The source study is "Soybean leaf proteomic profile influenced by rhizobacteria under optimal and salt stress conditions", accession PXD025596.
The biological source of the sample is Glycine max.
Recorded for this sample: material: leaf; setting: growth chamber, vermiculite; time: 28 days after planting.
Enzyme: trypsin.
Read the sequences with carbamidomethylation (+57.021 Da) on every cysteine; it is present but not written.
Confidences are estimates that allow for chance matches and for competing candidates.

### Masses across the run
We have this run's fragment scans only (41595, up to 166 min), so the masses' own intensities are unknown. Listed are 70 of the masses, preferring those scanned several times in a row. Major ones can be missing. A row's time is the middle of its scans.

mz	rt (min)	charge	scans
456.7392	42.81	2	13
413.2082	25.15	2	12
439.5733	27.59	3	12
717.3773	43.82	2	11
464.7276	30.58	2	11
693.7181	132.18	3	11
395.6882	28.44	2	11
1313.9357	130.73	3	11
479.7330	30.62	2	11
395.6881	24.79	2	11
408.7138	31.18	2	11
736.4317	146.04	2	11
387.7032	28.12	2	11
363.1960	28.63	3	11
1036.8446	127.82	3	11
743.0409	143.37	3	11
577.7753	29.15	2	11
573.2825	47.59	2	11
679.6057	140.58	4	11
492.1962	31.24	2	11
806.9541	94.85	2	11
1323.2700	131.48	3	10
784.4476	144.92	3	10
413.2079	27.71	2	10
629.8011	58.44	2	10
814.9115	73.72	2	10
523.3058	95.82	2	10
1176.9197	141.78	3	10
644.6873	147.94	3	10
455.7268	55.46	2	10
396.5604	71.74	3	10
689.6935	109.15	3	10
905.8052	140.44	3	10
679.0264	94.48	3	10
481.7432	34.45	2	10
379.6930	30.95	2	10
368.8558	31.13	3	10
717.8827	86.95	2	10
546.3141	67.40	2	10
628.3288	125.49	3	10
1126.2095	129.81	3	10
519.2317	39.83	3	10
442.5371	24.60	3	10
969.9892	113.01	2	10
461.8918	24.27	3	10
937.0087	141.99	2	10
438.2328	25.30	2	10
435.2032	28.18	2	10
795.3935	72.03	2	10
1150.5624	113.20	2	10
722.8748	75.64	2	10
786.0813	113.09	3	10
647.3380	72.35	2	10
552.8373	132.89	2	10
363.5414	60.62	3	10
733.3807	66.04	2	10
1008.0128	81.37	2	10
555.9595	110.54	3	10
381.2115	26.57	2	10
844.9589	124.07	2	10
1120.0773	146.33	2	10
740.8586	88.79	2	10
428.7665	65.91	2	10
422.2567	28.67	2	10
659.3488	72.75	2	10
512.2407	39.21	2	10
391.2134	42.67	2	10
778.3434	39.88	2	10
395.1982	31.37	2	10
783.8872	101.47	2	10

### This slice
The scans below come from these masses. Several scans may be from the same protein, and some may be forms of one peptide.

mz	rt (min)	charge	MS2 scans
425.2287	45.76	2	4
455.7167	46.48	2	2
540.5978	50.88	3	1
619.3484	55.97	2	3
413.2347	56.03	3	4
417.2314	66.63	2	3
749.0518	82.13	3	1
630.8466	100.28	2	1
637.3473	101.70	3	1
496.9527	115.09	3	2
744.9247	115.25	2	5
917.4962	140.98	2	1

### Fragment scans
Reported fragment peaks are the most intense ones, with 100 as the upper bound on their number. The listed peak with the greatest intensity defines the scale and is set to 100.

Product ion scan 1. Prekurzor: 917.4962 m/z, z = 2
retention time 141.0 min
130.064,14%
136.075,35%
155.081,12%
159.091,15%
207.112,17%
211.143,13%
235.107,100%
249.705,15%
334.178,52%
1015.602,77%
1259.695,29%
Candidates: {"YAVIQDEPLWIIFAR": "good"}
Protein: Pectate lyase (LOC100101868, I1MUL0)
Fragment assignments:
| m/z | ion |
|---|---|
| 235.107 | b2 |
| 1015.602 | y8 |
| 334.178 | b3 |
| 136.075 | imm Y |
| 1259.695 | y10 |
| 207.112 | a2 |
| 159.091 | imm W |
| 211.143 | internal PL |

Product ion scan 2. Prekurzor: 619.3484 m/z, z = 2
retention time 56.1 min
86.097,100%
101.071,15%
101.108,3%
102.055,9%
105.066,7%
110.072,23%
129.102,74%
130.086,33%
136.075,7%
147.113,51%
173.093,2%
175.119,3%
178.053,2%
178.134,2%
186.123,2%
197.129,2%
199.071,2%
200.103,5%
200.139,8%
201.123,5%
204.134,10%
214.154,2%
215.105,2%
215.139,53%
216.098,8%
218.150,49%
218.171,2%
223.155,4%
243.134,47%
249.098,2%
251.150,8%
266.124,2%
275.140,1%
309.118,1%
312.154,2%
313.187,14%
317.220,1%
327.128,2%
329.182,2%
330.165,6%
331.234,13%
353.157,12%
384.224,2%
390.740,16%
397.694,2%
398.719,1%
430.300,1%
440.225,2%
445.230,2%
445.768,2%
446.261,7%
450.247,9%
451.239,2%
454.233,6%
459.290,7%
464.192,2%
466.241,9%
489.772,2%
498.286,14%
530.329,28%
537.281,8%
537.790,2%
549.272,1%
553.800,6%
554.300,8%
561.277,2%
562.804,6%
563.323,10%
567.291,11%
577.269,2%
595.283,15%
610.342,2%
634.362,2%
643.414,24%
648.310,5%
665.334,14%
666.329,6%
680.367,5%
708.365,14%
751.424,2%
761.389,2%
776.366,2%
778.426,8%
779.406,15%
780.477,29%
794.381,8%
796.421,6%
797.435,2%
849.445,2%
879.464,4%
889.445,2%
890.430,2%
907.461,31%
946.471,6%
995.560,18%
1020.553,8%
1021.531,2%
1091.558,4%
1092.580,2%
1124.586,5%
Candidates: {"LESQHLAQIAK": "firm"}
Protein: ATP synthase delta chain, chloroplastic (LOC100815063, I1K0B2)
Fragment assignments:
| m/z | ion |
|---|---|
| 86.097 | imm L/I |
| 129.102 | y1-18 |
| 215.139 | a2 |
| 147.113 | y1 |
| 218.150 | y2 |
| 243.134 | b2 |
| 130.086 | y1-17 |
| 907.461 | b8 |
| 780.477 | y7 |
| 530.329 | y5 |
| 643.414 | y6 |
| 110.072 | imm H |
| 995.560 | y9 |
| 390.740 | y7(2+) |
| 779.406 | b7 |
| 595.283 | b5 |
| 101.071 | imm Q |
| 708.365 | b6 |
| 313.187 | internal LAQ |
| 498.286 | y9(2+) |
| 331.234 | y3 |
| 353.157 | internal SQH |
| 567.291 | a5 |
| 450.247 | internal QHLA |
| 102.055 | imm E |
| 466.241 | internal SQHL |
| 251.150 | internal HL |
| 200.139 | y2-18 |
| 216.098 | internal SQ |
| 554.300 | y10-18(2+) isotope |
| 1020.553 | b9 |
| 446.261 | y8-17(2+) |
| 459.290 | y4 |
| 553.800 | y10-18(2+) |
| 330.165 | b3 |
| 454.233 | b8(2+) |
| 562.804 | y10(2+) |
| 201.123 | y2-17 |
| 200.103 | internal AQ |
| 680.367 | a6 |
| 223.155 | internal HL-28 |
| 879.464 | a8 |
| 101.108 | imm K |
| 312.154 | b3-18 |
| 890.430 | b8-17 |
| 889.445 | b8-18 |
| 489.772 | y9-17(2+) |
| 610.342 | precursor-18(2+) |
| 384.224 | internal AQIA |
| 266.124 | internal QH |
| 761.389 | b7-18 |
| 577.269 | b5-18 |
| 445.230 | b8-18(2+) |

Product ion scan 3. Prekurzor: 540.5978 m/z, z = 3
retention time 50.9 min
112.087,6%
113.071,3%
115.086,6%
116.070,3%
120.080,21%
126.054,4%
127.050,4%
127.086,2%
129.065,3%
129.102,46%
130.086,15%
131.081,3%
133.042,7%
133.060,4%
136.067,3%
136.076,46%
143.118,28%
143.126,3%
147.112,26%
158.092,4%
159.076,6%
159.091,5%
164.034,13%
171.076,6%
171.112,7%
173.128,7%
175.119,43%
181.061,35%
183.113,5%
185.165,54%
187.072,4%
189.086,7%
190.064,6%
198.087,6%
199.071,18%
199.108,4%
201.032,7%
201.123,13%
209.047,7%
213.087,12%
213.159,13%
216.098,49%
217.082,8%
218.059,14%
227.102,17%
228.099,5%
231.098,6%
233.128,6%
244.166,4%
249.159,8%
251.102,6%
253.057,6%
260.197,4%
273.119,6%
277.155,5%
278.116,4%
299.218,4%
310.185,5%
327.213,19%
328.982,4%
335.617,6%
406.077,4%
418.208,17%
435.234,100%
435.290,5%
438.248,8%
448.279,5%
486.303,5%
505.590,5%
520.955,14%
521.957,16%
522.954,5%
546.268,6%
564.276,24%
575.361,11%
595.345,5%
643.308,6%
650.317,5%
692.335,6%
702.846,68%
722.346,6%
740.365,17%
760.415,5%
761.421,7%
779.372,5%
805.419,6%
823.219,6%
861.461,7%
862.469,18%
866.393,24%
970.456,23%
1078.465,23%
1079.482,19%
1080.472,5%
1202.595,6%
Candidates: {"SQGLRPDSGGTEPYR": "firm"}
Protein: Beta-glucosidase (GLYMA_13G343000, A0A0R0HAJ8)
Fragment assignments:
| m/z | ion |
|---|---|
| 435.234 | y3 |
| 702.846 | y13(2+) |
| 216.098 | b2 |
| 136.076 | imm Y |
| 175.119 | y1 |
| 866.393 | y8 |
| 564.276 | y4 |
| 327.213 | internal GLR |
| 199.071 | b2-17 |
| 418.208 | y3-17 |
| 722.346 | y6 |
| 273.119 | b3 |
| 546.268 | y4-18 |
| 112.087 | imm R-17 |
| 198.087 | b2-18 |
| 779.372 | y7 |
| 158.092 | y1-17 |

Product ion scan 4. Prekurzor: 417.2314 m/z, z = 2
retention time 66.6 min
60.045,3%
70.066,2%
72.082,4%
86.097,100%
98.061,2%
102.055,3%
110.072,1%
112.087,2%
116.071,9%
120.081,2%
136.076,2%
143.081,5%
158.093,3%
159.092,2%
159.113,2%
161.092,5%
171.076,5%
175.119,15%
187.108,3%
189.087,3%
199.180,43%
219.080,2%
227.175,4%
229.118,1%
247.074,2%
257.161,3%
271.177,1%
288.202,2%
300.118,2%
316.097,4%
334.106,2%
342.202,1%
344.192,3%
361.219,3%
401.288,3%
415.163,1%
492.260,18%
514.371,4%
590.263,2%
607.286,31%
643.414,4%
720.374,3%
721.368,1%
Candidates: {"LIDMSVR": "firm"}
Protein: ATP synthase delta chain, chloroplastic (LOC100815063, I1K0B2)
Fragment assignments:
| m/z | ion |
|---|---|
| 86.097 | imm L/I |
| 199.180 | a2 |
| 607.286 | y5 |
| 492.260 | y4 |
| 175.119 | y1 |
| 227.175 | b2 |
| 72.082 | imm V |
| 316.097 | internal DMS-18 |
| 361.219 | y3 |
| 720.374 | y6 |
| 60.045 | imm S |
| 257.161 | y2-17 |
| 344.192 | y3-17 |
| 158.093 | y1-17 |
| 187.108 | internal SV |
| 159.113 | internal SV-28 |
| 247.074 | internal DM |
| 334.106 | internal DMS |
| 219.080 | internal MS |
| 590.263 | y5-17 |
| 112.087 | imm R-17 |
| 229.118 | internal ID |
| 342.202 | b3 |

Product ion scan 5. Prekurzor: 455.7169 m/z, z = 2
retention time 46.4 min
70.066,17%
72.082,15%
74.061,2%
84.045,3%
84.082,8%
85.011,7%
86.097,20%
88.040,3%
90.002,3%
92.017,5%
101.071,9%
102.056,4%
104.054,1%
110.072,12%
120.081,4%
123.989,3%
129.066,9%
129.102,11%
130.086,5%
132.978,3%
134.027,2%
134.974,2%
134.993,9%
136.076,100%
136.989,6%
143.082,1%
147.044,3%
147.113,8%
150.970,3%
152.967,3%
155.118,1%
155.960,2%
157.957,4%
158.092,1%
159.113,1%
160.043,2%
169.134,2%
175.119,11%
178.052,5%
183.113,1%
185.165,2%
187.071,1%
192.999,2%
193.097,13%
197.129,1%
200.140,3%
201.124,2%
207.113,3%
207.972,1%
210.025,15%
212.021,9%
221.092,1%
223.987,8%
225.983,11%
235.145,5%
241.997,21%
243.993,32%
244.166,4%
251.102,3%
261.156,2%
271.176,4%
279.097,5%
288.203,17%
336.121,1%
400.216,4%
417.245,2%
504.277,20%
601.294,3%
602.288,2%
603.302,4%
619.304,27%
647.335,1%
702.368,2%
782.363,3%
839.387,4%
Candidates: {"AGYDSEIR": "firm"}
Protein: Outer envelope pore protein 37, chloroplastic (LOC100789625, I1MQS1)
Fragment assignments:
| m/z | ion |
|---|---|
| 136.076 | imm Y |
| 619.304 | y5 |
| 504.277 | y4 |
| 86.097 | imm L/I |
| 288.203 | y2 |
| 193.097 | internal GY-28 |
| 175.119 | y1 |
| 101.071 | a2 |
| 129.066 | b2 |
| 279.097 | internal YD |
| 839.387 | y7 |
| 102.056 | imm E |
| 400.216 | y3-17 |
| 271.176 | y2-17 |
| 601.294 | y5-18 |
| 84.045 | imm E-18 |
| 251.102 | internal YD-28 |
| 88.040 | imm D |
| 782.363 | y6 |
| 417.245 | y3 |
| 336.121 | internal GYD |
| 221.092 | internal GY |
| 158.092 | y1-17 |

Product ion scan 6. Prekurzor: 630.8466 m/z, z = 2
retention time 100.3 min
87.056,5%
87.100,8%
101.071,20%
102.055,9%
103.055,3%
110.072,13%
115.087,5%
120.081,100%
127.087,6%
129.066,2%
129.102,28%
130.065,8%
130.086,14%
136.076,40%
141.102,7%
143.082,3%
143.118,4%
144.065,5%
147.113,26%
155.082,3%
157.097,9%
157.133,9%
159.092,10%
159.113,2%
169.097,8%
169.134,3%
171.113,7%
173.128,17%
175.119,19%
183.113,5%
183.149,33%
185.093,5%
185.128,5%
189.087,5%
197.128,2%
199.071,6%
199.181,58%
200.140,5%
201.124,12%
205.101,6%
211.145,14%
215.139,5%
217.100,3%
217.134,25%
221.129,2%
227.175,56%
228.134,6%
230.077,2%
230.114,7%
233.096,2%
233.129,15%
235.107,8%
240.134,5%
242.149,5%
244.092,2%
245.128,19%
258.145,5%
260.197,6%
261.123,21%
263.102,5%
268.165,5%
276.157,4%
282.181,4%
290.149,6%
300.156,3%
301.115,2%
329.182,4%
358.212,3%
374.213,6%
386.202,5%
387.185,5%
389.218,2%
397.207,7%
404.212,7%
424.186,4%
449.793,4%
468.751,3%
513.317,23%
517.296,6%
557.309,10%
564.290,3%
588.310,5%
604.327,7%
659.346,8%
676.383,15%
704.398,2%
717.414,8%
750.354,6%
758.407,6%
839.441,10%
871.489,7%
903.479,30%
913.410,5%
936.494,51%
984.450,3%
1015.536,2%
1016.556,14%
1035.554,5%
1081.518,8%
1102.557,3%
Candidates: {"FPLGELSLQEK": "firm"}
Protein: Outer envelope pore protein 37, chloroplastic (LOC100789625, I1MQS1)
Fragment assignments:
| m/z | ion |
|---|---|
| 120.081 | imm F |
| 903.479 | y8 |
| 129.102 | y1-18 |
| 147.113 | y1 |
| 217.134 | a2 |
| 101.071 | imm Q |
| 245.128 | b2 |
| 130.086 | y1-17 |
| 1016.556 | y9 |
| 557.309 | y10(2+) |
| 102.055 | imm E |
| 717.414 | y6 |
| 604.327 | y5 |
| 404.212 | y3 |
| 397.207 | internal PLGE |
| 517.296 | y4 |
| 386.202 | y3-18 |
| 268.165 | internal PLG |
| 258.145 | y2-18 |
| 387.185 | y3-17 |
| 276.157 | y2 |
| 329.182 | internal SLQ |
| 358.212 | b3 |
| 300.156 | internal LGE |

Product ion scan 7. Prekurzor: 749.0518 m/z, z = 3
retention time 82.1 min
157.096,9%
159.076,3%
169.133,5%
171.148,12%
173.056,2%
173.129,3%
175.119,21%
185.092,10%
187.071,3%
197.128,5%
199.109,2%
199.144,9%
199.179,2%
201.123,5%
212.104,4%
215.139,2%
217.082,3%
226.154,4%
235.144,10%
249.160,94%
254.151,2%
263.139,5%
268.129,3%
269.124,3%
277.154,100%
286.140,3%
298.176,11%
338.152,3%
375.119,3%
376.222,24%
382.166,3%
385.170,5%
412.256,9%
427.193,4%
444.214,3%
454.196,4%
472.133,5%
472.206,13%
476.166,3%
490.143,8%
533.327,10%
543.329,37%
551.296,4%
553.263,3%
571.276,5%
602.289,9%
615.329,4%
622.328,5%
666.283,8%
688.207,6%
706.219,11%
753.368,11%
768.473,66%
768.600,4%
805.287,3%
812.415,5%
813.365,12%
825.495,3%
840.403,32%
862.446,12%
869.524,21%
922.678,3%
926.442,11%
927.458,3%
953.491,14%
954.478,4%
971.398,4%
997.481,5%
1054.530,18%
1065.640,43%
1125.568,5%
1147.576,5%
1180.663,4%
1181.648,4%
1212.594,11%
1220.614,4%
Candidates: {"IYVVTDSGDDDPVTPKPGTLR": "good"}
Protein: Pectate lyase (LOC100101868, I1MUL0)
Fragment assignments:
| m/z | ion |
|---|---|
| 277.154 | b2 |
| 249.160 | a2 |
| 768.473 | y7 |
| 1065.640 | y10 |
| 543.329 | y5 |
| 376.222 | b3 |
| 869.524 | y8 |
| 175.119 | y1 |
| 171.148 | internal VV-28 |
| 298.176 | internal PVT |
| 533.327 | y10(2+) |
| 235.144 | internal YV-28 |
| 199.144 | internal VV |
| 263.139 | internal YV |
| 197.128 | internal PV |
| 201.123 | internal VT |
| 169.133 | internal PV-28 |
| 1180.663 | y11 |
| 226.154 | internal PK |
| 217.082 | internal TD |
| 173.129 | internal VT-28 |
| 159.076 | internal GT |
| 215.139 | internal TL |
| 199.109 | internal TP |
| 173.056 | internal GD |
Probably mixed in: AGTGSATLSMAYAAAR [z=2] - y5 551.296, y6 622.328, y7 753.368, y8 840.403, y9 953.491, y10 1054.530, y11 1125.568

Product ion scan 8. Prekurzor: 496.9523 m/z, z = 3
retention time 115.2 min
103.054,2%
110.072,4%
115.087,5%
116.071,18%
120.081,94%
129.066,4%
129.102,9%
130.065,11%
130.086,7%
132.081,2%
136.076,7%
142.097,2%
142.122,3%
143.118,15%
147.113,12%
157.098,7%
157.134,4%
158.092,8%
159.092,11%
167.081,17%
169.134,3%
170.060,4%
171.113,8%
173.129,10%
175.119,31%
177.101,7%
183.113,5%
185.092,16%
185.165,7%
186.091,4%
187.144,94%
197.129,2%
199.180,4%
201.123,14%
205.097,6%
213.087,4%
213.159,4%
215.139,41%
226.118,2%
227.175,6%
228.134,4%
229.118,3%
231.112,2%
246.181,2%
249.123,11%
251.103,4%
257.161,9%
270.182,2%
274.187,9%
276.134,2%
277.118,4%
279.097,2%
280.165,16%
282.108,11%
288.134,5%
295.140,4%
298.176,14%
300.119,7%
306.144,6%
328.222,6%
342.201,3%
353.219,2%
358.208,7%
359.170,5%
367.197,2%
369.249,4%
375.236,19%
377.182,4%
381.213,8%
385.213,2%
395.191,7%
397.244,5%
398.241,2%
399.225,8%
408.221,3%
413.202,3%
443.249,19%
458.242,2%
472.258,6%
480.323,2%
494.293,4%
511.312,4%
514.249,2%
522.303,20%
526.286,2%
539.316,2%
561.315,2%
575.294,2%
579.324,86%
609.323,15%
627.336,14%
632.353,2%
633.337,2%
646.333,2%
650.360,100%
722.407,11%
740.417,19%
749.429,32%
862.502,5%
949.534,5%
Candidates: {"TLLDPSLVAGFTVR": "firm"}
Protein: ATP synthase delta chain, chloroplastic (LOC100815063, I1K0B2)
Fragment assignments:
| m/z | ion |
|---|---|
| 650.360 | y6 |
| 120.081 | imm F |
| 187.144 | a2 |
| 579.324 | y5 |
| 215.139 | b2 |
| 749.429 | y7 |
| 175.119 | y1 |
| 522.303 | y4 |
| 375.236 | y3 |
| 740.417 | b7 |
| 443.249 | b4 |
| 167.081 | internal PS-18 |
| 185.092 | internal PS |
| 280.165 | internal PSL-18 |
| 609.323 | b6-18 |
| 143.118 | internal VA-28 |
| 298.176 | internal PSL |
| 627.336 | b6 |
| 201.123 | internal SL |
| 282.108 | internal DPS-18 |
| 722.407 | b7-18 |
| 249.123 | internal FT |
| 173.129 | internal SL-28 |
| 274.187 | y2 |
| 257.161 | y2-17 |
| 171.113 | internal VA |
| 158.092 | y1-17 |
| 185.165 | internal LV-28 |
| 358.208 | y3-17 |
| 300.119 | internal DPS |
| 157.098 | internal PS-28 |
| 177.101 | internal GF-28 |
| 328.222 | b3 |
| 205.097 | internal GF |
| 306.144 | internal GFT |
| 227.175 | internal LL |
| 397.244 | internal PSLV |
| 183.113 | internal SL-18 |
| 288.134 | internal GFT-18 |
| 129.066 | internal AG |
| 377.182 | internal AGFT |
| 199.180 | internal LL-28 |
| 228.134 | internal VAG |
| 213.159 | internal LV |
| 213.087 | internal DP |
| 229.118 | internal LD |
| 342.201 | internal LLD |
| 413.202 | internal LDPS |
| 276.134 | internal AGF |
| 632.353 | y6-18 |
| 197.129 | b2-18 |
| 633.337 | y6-17 |
| 231.112 | internal FT-18 |
| 561.315 | y5-18 |

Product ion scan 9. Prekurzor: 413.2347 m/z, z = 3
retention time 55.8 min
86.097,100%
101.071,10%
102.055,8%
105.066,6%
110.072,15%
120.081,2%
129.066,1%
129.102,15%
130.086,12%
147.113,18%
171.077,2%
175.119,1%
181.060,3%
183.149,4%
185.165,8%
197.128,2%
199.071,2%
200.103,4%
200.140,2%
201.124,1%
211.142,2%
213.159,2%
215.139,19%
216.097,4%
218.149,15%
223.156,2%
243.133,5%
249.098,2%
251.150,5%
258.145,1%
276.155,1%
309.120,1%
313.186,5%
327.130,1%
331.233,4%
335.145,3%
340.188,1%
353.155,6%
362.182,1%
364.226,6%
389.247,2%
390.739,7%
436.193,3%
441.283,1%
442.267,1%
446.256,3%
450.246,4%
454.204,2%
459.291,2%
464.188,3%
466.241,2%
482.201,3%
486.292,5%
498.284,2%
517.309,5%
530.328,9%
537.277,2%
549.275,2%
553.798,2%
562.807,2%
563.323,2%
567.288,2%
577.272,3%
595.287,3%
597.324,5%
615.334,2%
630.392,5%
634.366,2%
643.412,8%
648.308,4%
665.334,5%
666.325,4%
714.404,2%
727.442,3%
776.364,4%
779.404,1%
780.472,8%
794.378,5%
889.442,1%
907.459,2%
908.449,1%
Same neutral mass as scan 2, at another charge and at about the same time. The peaks in common include that scan's y3, y4, y5, y6, y7, y7(2+), y9(2+) and y10(2+).
Candidates: {"LESQHLAQIAK": "firm"}
Protein: ATP synthase delta chain, chloroplastic (LOC100815063, I1K0B2)
Fragment assignments:
| m/z | ion |
|---|---|
| 86.097 | imm L/I |
| 215.139 | a2 |
| 147.113 | y1 |
| 218.149 | y2 |
| 129.102 | y1-18 |
| 110.072 | imm H |
| 130.086 | y1-17 |
| 101.071 | imm Q |
| 530.328 | y5 |
| 643.412 | y6 |
| 780.472 | y7 |
| 102.055 | imm E |
| 390.739 | y7(2+) |
| 353.155 | internal SQH |
| 313.186 | internal LAQ |
| 243.133 | b2 |
| 251.150 | internal HL |
| 331.233 | y3 |
| 200.103 | internal AQ |
| 216.097 | internal SQ |
| 450.246 | internal QHLA |
| 577.272 | b5-18 |
| 595.287 | b5 |
| 482.201 | internal ESQH |
| 335.145 | internal SQH-18 |
| 446.256 | y8-17(2+) |
| 459.291 | y4 |
| 553.798 | y10-18(2+) |
| 498.284 | y9(2+) |
| 223.156 | internal HL-28 |
| 200.140 | y2-18 |
| 567.288 | a5 |
| 466.241 | internal SQHL |
| 562.807 | y10(2+) |
| 907.459 | b8 |
| 779.404 | b7 |
| 201.124 | y2-17 |
| 442.267 | y4-17 |
| 441.283 | y4-18 |
Probably mixed in: VPLQTIR [z=2] - y1 175.119, b2 197.128, y3 389.247, y4 517.309, y5 630.392, y6 727.442

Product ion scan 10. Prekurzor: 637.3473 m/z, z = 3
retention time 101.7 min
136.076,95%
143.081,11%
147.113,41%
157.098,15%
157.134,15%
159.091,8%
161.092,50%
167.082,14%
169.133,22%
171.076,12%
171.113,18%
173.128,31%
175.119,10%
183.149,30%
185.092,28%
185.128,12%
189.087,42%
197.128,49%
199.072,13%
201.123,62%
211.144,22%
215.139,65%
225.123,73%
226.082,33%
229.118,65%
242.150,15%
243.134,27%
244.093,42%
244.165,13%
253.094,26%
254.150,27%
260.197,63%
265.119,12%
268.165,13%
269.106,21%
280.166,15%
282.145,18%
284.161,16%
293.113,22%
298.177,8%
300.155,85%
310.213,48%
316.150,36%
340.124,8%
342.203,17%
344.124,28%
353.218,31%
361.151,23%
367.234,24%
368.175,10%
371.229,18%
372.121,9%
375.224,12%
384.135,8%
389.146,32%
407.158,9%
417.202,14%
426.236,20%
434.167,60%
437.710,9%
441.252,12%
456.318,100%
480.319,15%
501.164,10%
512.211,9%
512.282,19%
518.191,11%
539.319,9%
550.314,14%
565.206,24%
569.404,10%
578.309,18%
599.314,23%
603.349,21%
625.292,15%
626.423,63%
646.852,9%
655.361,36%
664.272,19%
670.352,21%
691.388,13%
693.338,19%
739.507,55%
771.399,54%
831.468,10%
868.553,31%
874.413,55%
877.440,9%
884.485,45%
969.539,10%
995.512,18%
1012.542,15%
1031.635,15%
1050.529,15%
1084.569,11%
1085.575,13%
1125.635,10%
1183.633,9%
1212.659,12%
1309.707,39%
Candidates: {"TSIDLAPSLQLTASHDLK": "firm"}
Protein: Outer envelope pore protein 37, chloroplastic (LOC100789625, I1MQS1)
Fragment assignments:
| m/z | ion |
|---|---|
| 300.155 | internal DLA |
| 260.197 | y2 |
| 771.399 | y7 |
| 161.092 | a2 |
| 884.485 | y8 |
| 189.087 | b2 |
| 147.113 | y1 |
| 1309.707 | y12 |
| 316.150 | internal SID |
| 655.361 | y12(2+) |
| 599.314 | y5 |
| 670.352 | y6 |
| 426.236 | internal PSLQ |
| 512.282 | y4 |
| 995.512 | y9-17 |
| 342.203 | internal IDL |
| 284.161 | b3-18 |
| 1012.542 | y9 |
| 280.166 | internal PSL-18 |
| 417.202 | b4 |
| 171.076 | b2-18 |
| 375.224 | y3 |
| 1212.659 | y11 |
| 1125.635 | y10 |
| 539.319 | internal PSLQL |
| 646.852 | y12-17(2+) |
| 340.124 | internal SHD |
| 298.177 | internal PSL |

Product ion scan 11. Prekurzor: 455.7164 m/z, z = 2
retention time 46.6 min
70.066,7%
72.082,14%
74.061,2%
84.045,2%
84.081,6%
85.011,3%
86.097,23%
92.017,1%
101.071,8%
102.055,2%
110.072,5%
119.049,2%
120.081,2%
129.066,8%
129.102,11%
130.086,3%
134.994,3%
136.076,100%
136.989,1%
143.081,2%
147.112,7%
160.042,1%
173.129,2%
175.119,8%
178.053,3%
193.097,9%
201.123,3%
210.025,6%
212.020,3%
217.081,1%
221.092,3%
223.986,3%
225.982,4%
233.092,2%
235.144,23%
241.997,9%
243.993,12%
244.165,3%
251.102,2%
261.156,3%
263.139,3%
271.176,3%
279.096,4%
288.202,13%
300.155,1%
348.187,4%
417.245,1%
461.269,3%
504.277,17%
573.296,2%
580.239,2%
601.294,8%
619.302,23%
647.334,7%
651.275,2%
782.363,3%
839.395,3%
Same precursor as scan 5 and at about the same time. The peaks in common include scan 5's b2, y1, y2, y3, y4, y5, y6 and y7.
Candidates: {"AGYDSEIR": "firm"}
Protein: Outer envelope pore protein 37, chloroplastic (LOC100789625, I1MQS1)
Fragment assignments:
| m/z | ion |
|---|---|
| 136.076 | imm Y |
| 86.097 | imm L/I |
| 619.302 | y5 |
| 504.277 | y4 |
| 288.202 | y2 |
| 193.097 | internal GY-28 |
| 601.294 | y5-18 |
| 129.066 | b2 |
| 101.071 | a2 |
| 175.119 | y1 |
| 279.096 | internal YD |
| 839.395 | y7 |
| 782.363 | y6 |
| 271.176 | y2-17 |
| 221.092 | internal GY |
| 84.045 | imm E-18 |
| 251.102 | internal YD-28 |
| 102.055 | imm E |
| 217.081 | internal SE |
| 417.245 | y3 |

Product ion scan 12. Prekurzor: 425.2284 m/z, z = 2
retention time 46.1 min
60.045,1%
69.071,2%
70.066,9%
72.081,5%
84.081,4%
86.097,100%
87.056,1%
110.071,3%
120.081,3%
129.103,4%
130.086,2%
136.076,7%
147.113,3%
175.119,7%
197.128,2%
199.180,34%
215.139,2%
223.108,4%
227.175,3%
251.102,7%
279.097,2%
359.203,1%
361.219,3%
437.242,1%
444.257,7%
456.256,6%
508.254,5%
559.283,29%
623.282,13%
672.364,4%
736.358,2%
Relative to scan 4, this peptide measures about 15.99 Da heavier. The peaks in common include that scan's b2, y1 and y3. Shifted by that mass: that scan's y4 to 508.254, y5 to 623.282, y6 to 736.358.
Candidates: {"LIDM[Oxidation]SVR": "firm"}
Protein: ATP synthase delta chain, chloroplastic (LOC100815063, I1K0B2)
Fragment assignments:
| m/z | ion |
|---|---|
| 86.097 | imm L/I |
| 199.180 | a2 |
| 559.283 | y5-64 |
| 623.282 | y5 |
| 444.257 | y4-64 |
| 175.119 | y1 |
| 508.254 | y4 |
| 72.081 | imm V |
| 672.364 | y6-64 |
| 361.219 | y3 |
| 227.175 | b2 |
| 736.358 | y6 |
| 60.045 | imm S |

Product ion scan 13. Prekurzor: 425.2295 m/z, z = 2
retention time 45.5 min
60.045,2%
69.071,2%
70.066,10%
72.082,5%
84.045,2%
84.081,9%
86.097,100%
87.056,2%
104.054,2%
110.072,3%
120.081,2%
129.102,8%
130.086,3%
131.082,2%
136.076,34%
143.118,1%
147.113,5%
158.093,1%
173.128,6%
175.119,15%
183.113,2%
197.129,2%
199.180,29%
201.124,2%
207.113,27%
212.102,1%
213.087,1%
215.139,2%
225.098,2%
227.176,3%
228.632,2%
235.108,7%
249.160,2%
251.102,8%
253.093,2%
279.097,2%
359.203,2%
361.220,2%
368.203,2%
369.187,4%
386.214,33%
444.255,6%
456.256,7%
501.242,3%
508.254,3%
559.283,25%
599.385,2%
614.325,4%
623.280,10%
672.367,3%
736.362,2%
The same precursor as scan 12. The peaks in common include that scan's b2, y1, y3, y4, y5 and y6.
Candidates: {"LIDM[Oxidation]SVR": "firm"}
Protein: ATP synthase delta chain, chloroplastic (LOC100815063, I1K0B2)
Fragment assignments:
| m/z | ion |
|---|---|
| 86.097 | imm L/I |
| 199.180 | a2 |
| 559.283 | y5-64 |
| 175.119 | y1 |
| 623.280 | y5 |
| 444.255 | y4-64 |
| 72.082 | imm V |
| 508.254 | y4 |
| 672.367 | y6-64 |
| 227.176 | b2 |
| 361.220 | y3 |
| 60.045 | imm S |
| 104.054 | imm M |
| 736.362 | y6 |
| 158.093 | y1-17 |

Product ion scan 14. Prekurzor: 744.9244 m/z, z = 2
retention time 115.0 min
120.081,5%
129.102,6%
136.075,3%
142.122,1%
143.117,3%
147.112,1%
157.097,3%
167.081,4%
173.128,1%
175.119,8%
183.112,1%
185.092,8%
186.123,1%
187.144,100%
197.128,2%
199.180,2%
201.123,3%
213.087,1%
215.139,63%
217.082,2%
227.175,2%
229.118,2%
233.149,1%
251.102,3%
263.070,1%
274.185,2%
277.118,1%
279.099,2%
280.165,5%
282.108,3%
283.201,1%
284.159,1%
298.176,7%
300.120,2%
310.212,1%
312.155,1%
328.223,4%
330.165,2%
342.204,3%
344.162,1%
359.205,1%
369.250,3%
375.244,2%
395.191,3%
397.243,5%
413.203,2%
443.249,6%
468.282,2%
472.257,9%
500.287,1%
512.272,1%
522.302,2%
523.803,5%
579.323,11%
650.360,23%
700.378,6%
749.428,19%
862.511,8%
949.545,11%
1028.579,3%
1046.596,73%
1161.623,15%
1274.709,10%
The same neutral mass as scan 8, at another charge and at about the same time. The peaks in common include that scan's b3, b4, y1, y2, y4, y5, y6 and y7.
Candidates: {"TLLDPSLVAGFTVR": "firm"}
Protein: ATP synthase delta chain, chloroplastic (LOC100815063, I1K0B2)
Fragment assignments:
| m/z | ion |
|---|---|
| 187.144 | a2 |
| 1046.596 | y10 |
| 215.139 | b2 |
| 650.360 | y6 |
| 749.428 | y7 |
| 1161.623 | y11 |
| 579.323 | y5 |
| 949.545 | y9 |
| 1274.709 | y12 |
| 862.511 | y8 |
| 185.092 | internal PS |
| 175.119 | y1 |
| 298.176 | internal PSL |
| 443.249 | b4 |
| 120.081 | imm F |
| 280.165 | internal PSL-18 |
| 523.803 | y10(2+) |
| 397.243 | internal PSLV |
| 328.223 | b3 |
| 167.081 | internal PS-18 |
| 342.204 | internal LLD |
| 282.108 | internal DPS-18 |
| 157.097 | internal PS-28 |
| 201.123 | internal SL |
| 1028.579 | y10-18 |
| 300.120 | internal DPS |
| 229.118 | internal LD |
| 197.128 | b2-18 |
| 199.180 | internal LL-28 |
| 522.302 | y4 |
| 227.175 | internal LL |
| 274.185 | y2 |
| 413.203 | internal LDPS |
| 468.282 | internal PSLVA |
| 310.212 | b3-18 |
| 183.112 | internal SL-18 |
| 213.087 | internal DP |
| 173.128 | internal SL-28 |

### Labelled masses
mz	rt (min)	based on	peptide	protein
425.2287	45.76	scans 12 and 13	LIDM[Oxidation]SVR	ATP synthase delta chain, chloroplastic (I1K0B2)
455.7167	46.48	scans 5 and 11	AGYDSEIR	Outer envelope pore protein 37, chloroplastic (I1MQS1)
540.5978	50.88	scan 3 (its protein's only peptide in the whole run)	SQGLRPDSGGTEPYR	Beta-glucosidase (A0A0R0HAJ8) (rests on one peptide)
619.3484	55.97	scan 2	LESQHLAQIAK	ATP synthase delta chain, chloroplastic (I1K0B2)
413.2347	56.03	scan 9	LESQHLAQIAK	ATP synthase delta chain, chloroplastic (I1K0B2)
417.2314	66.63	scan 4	LIDMSVR	ATP synthase delta chain, chloroplastic (I1K0B2)
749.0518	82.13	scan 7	IYVVTDSGDDDPVTPKPGTLR	Pectate lyase (I1MUL0)
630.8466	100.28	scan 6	FPLGELSLQEK	Outer envelope pore protein 37, chloroplastic (I1MQS1)
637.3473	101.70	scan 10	TSIDLAPSLQLTASHDLK	Outer envelope pore protein 37, chloroplastic (I1MQS1)
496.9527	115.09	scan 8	TLLDPSLVAGFTVR	ATP synthase delta chain, chloroplastic (I1K0B2)
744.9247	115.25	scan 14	TLLDPSLVAGFTVR	ATP synthase delta chain, chloroplastic (I1K0B2)
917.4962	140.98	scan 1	YAVIQDEPLWIIFAR	Pectate lyase (I1MUL0)

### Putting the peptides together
- Scans 1 and 7: 2 peptides of Pectate lyase (LOC100101868, I1MUL0). These scans cover residues 96-131 of its 406 residues.
- Scans 2, 4, 8, 9, 12, 13 and 14: 3 peptides of ATP synthase delta chain, chloroplastic (LOC100815063, I1K0B2). These scans cover residues 179-189, 204-217 and 223-229 of its 248 residues.
- Scans 5, 6, 10 and 11: 3 peptides of Outer envelope pore protein 37, chloroplastic (LOC100789625, I1MQS1). These scans cover residues 100-117, 154-164 and 262-269 of its 319 residues.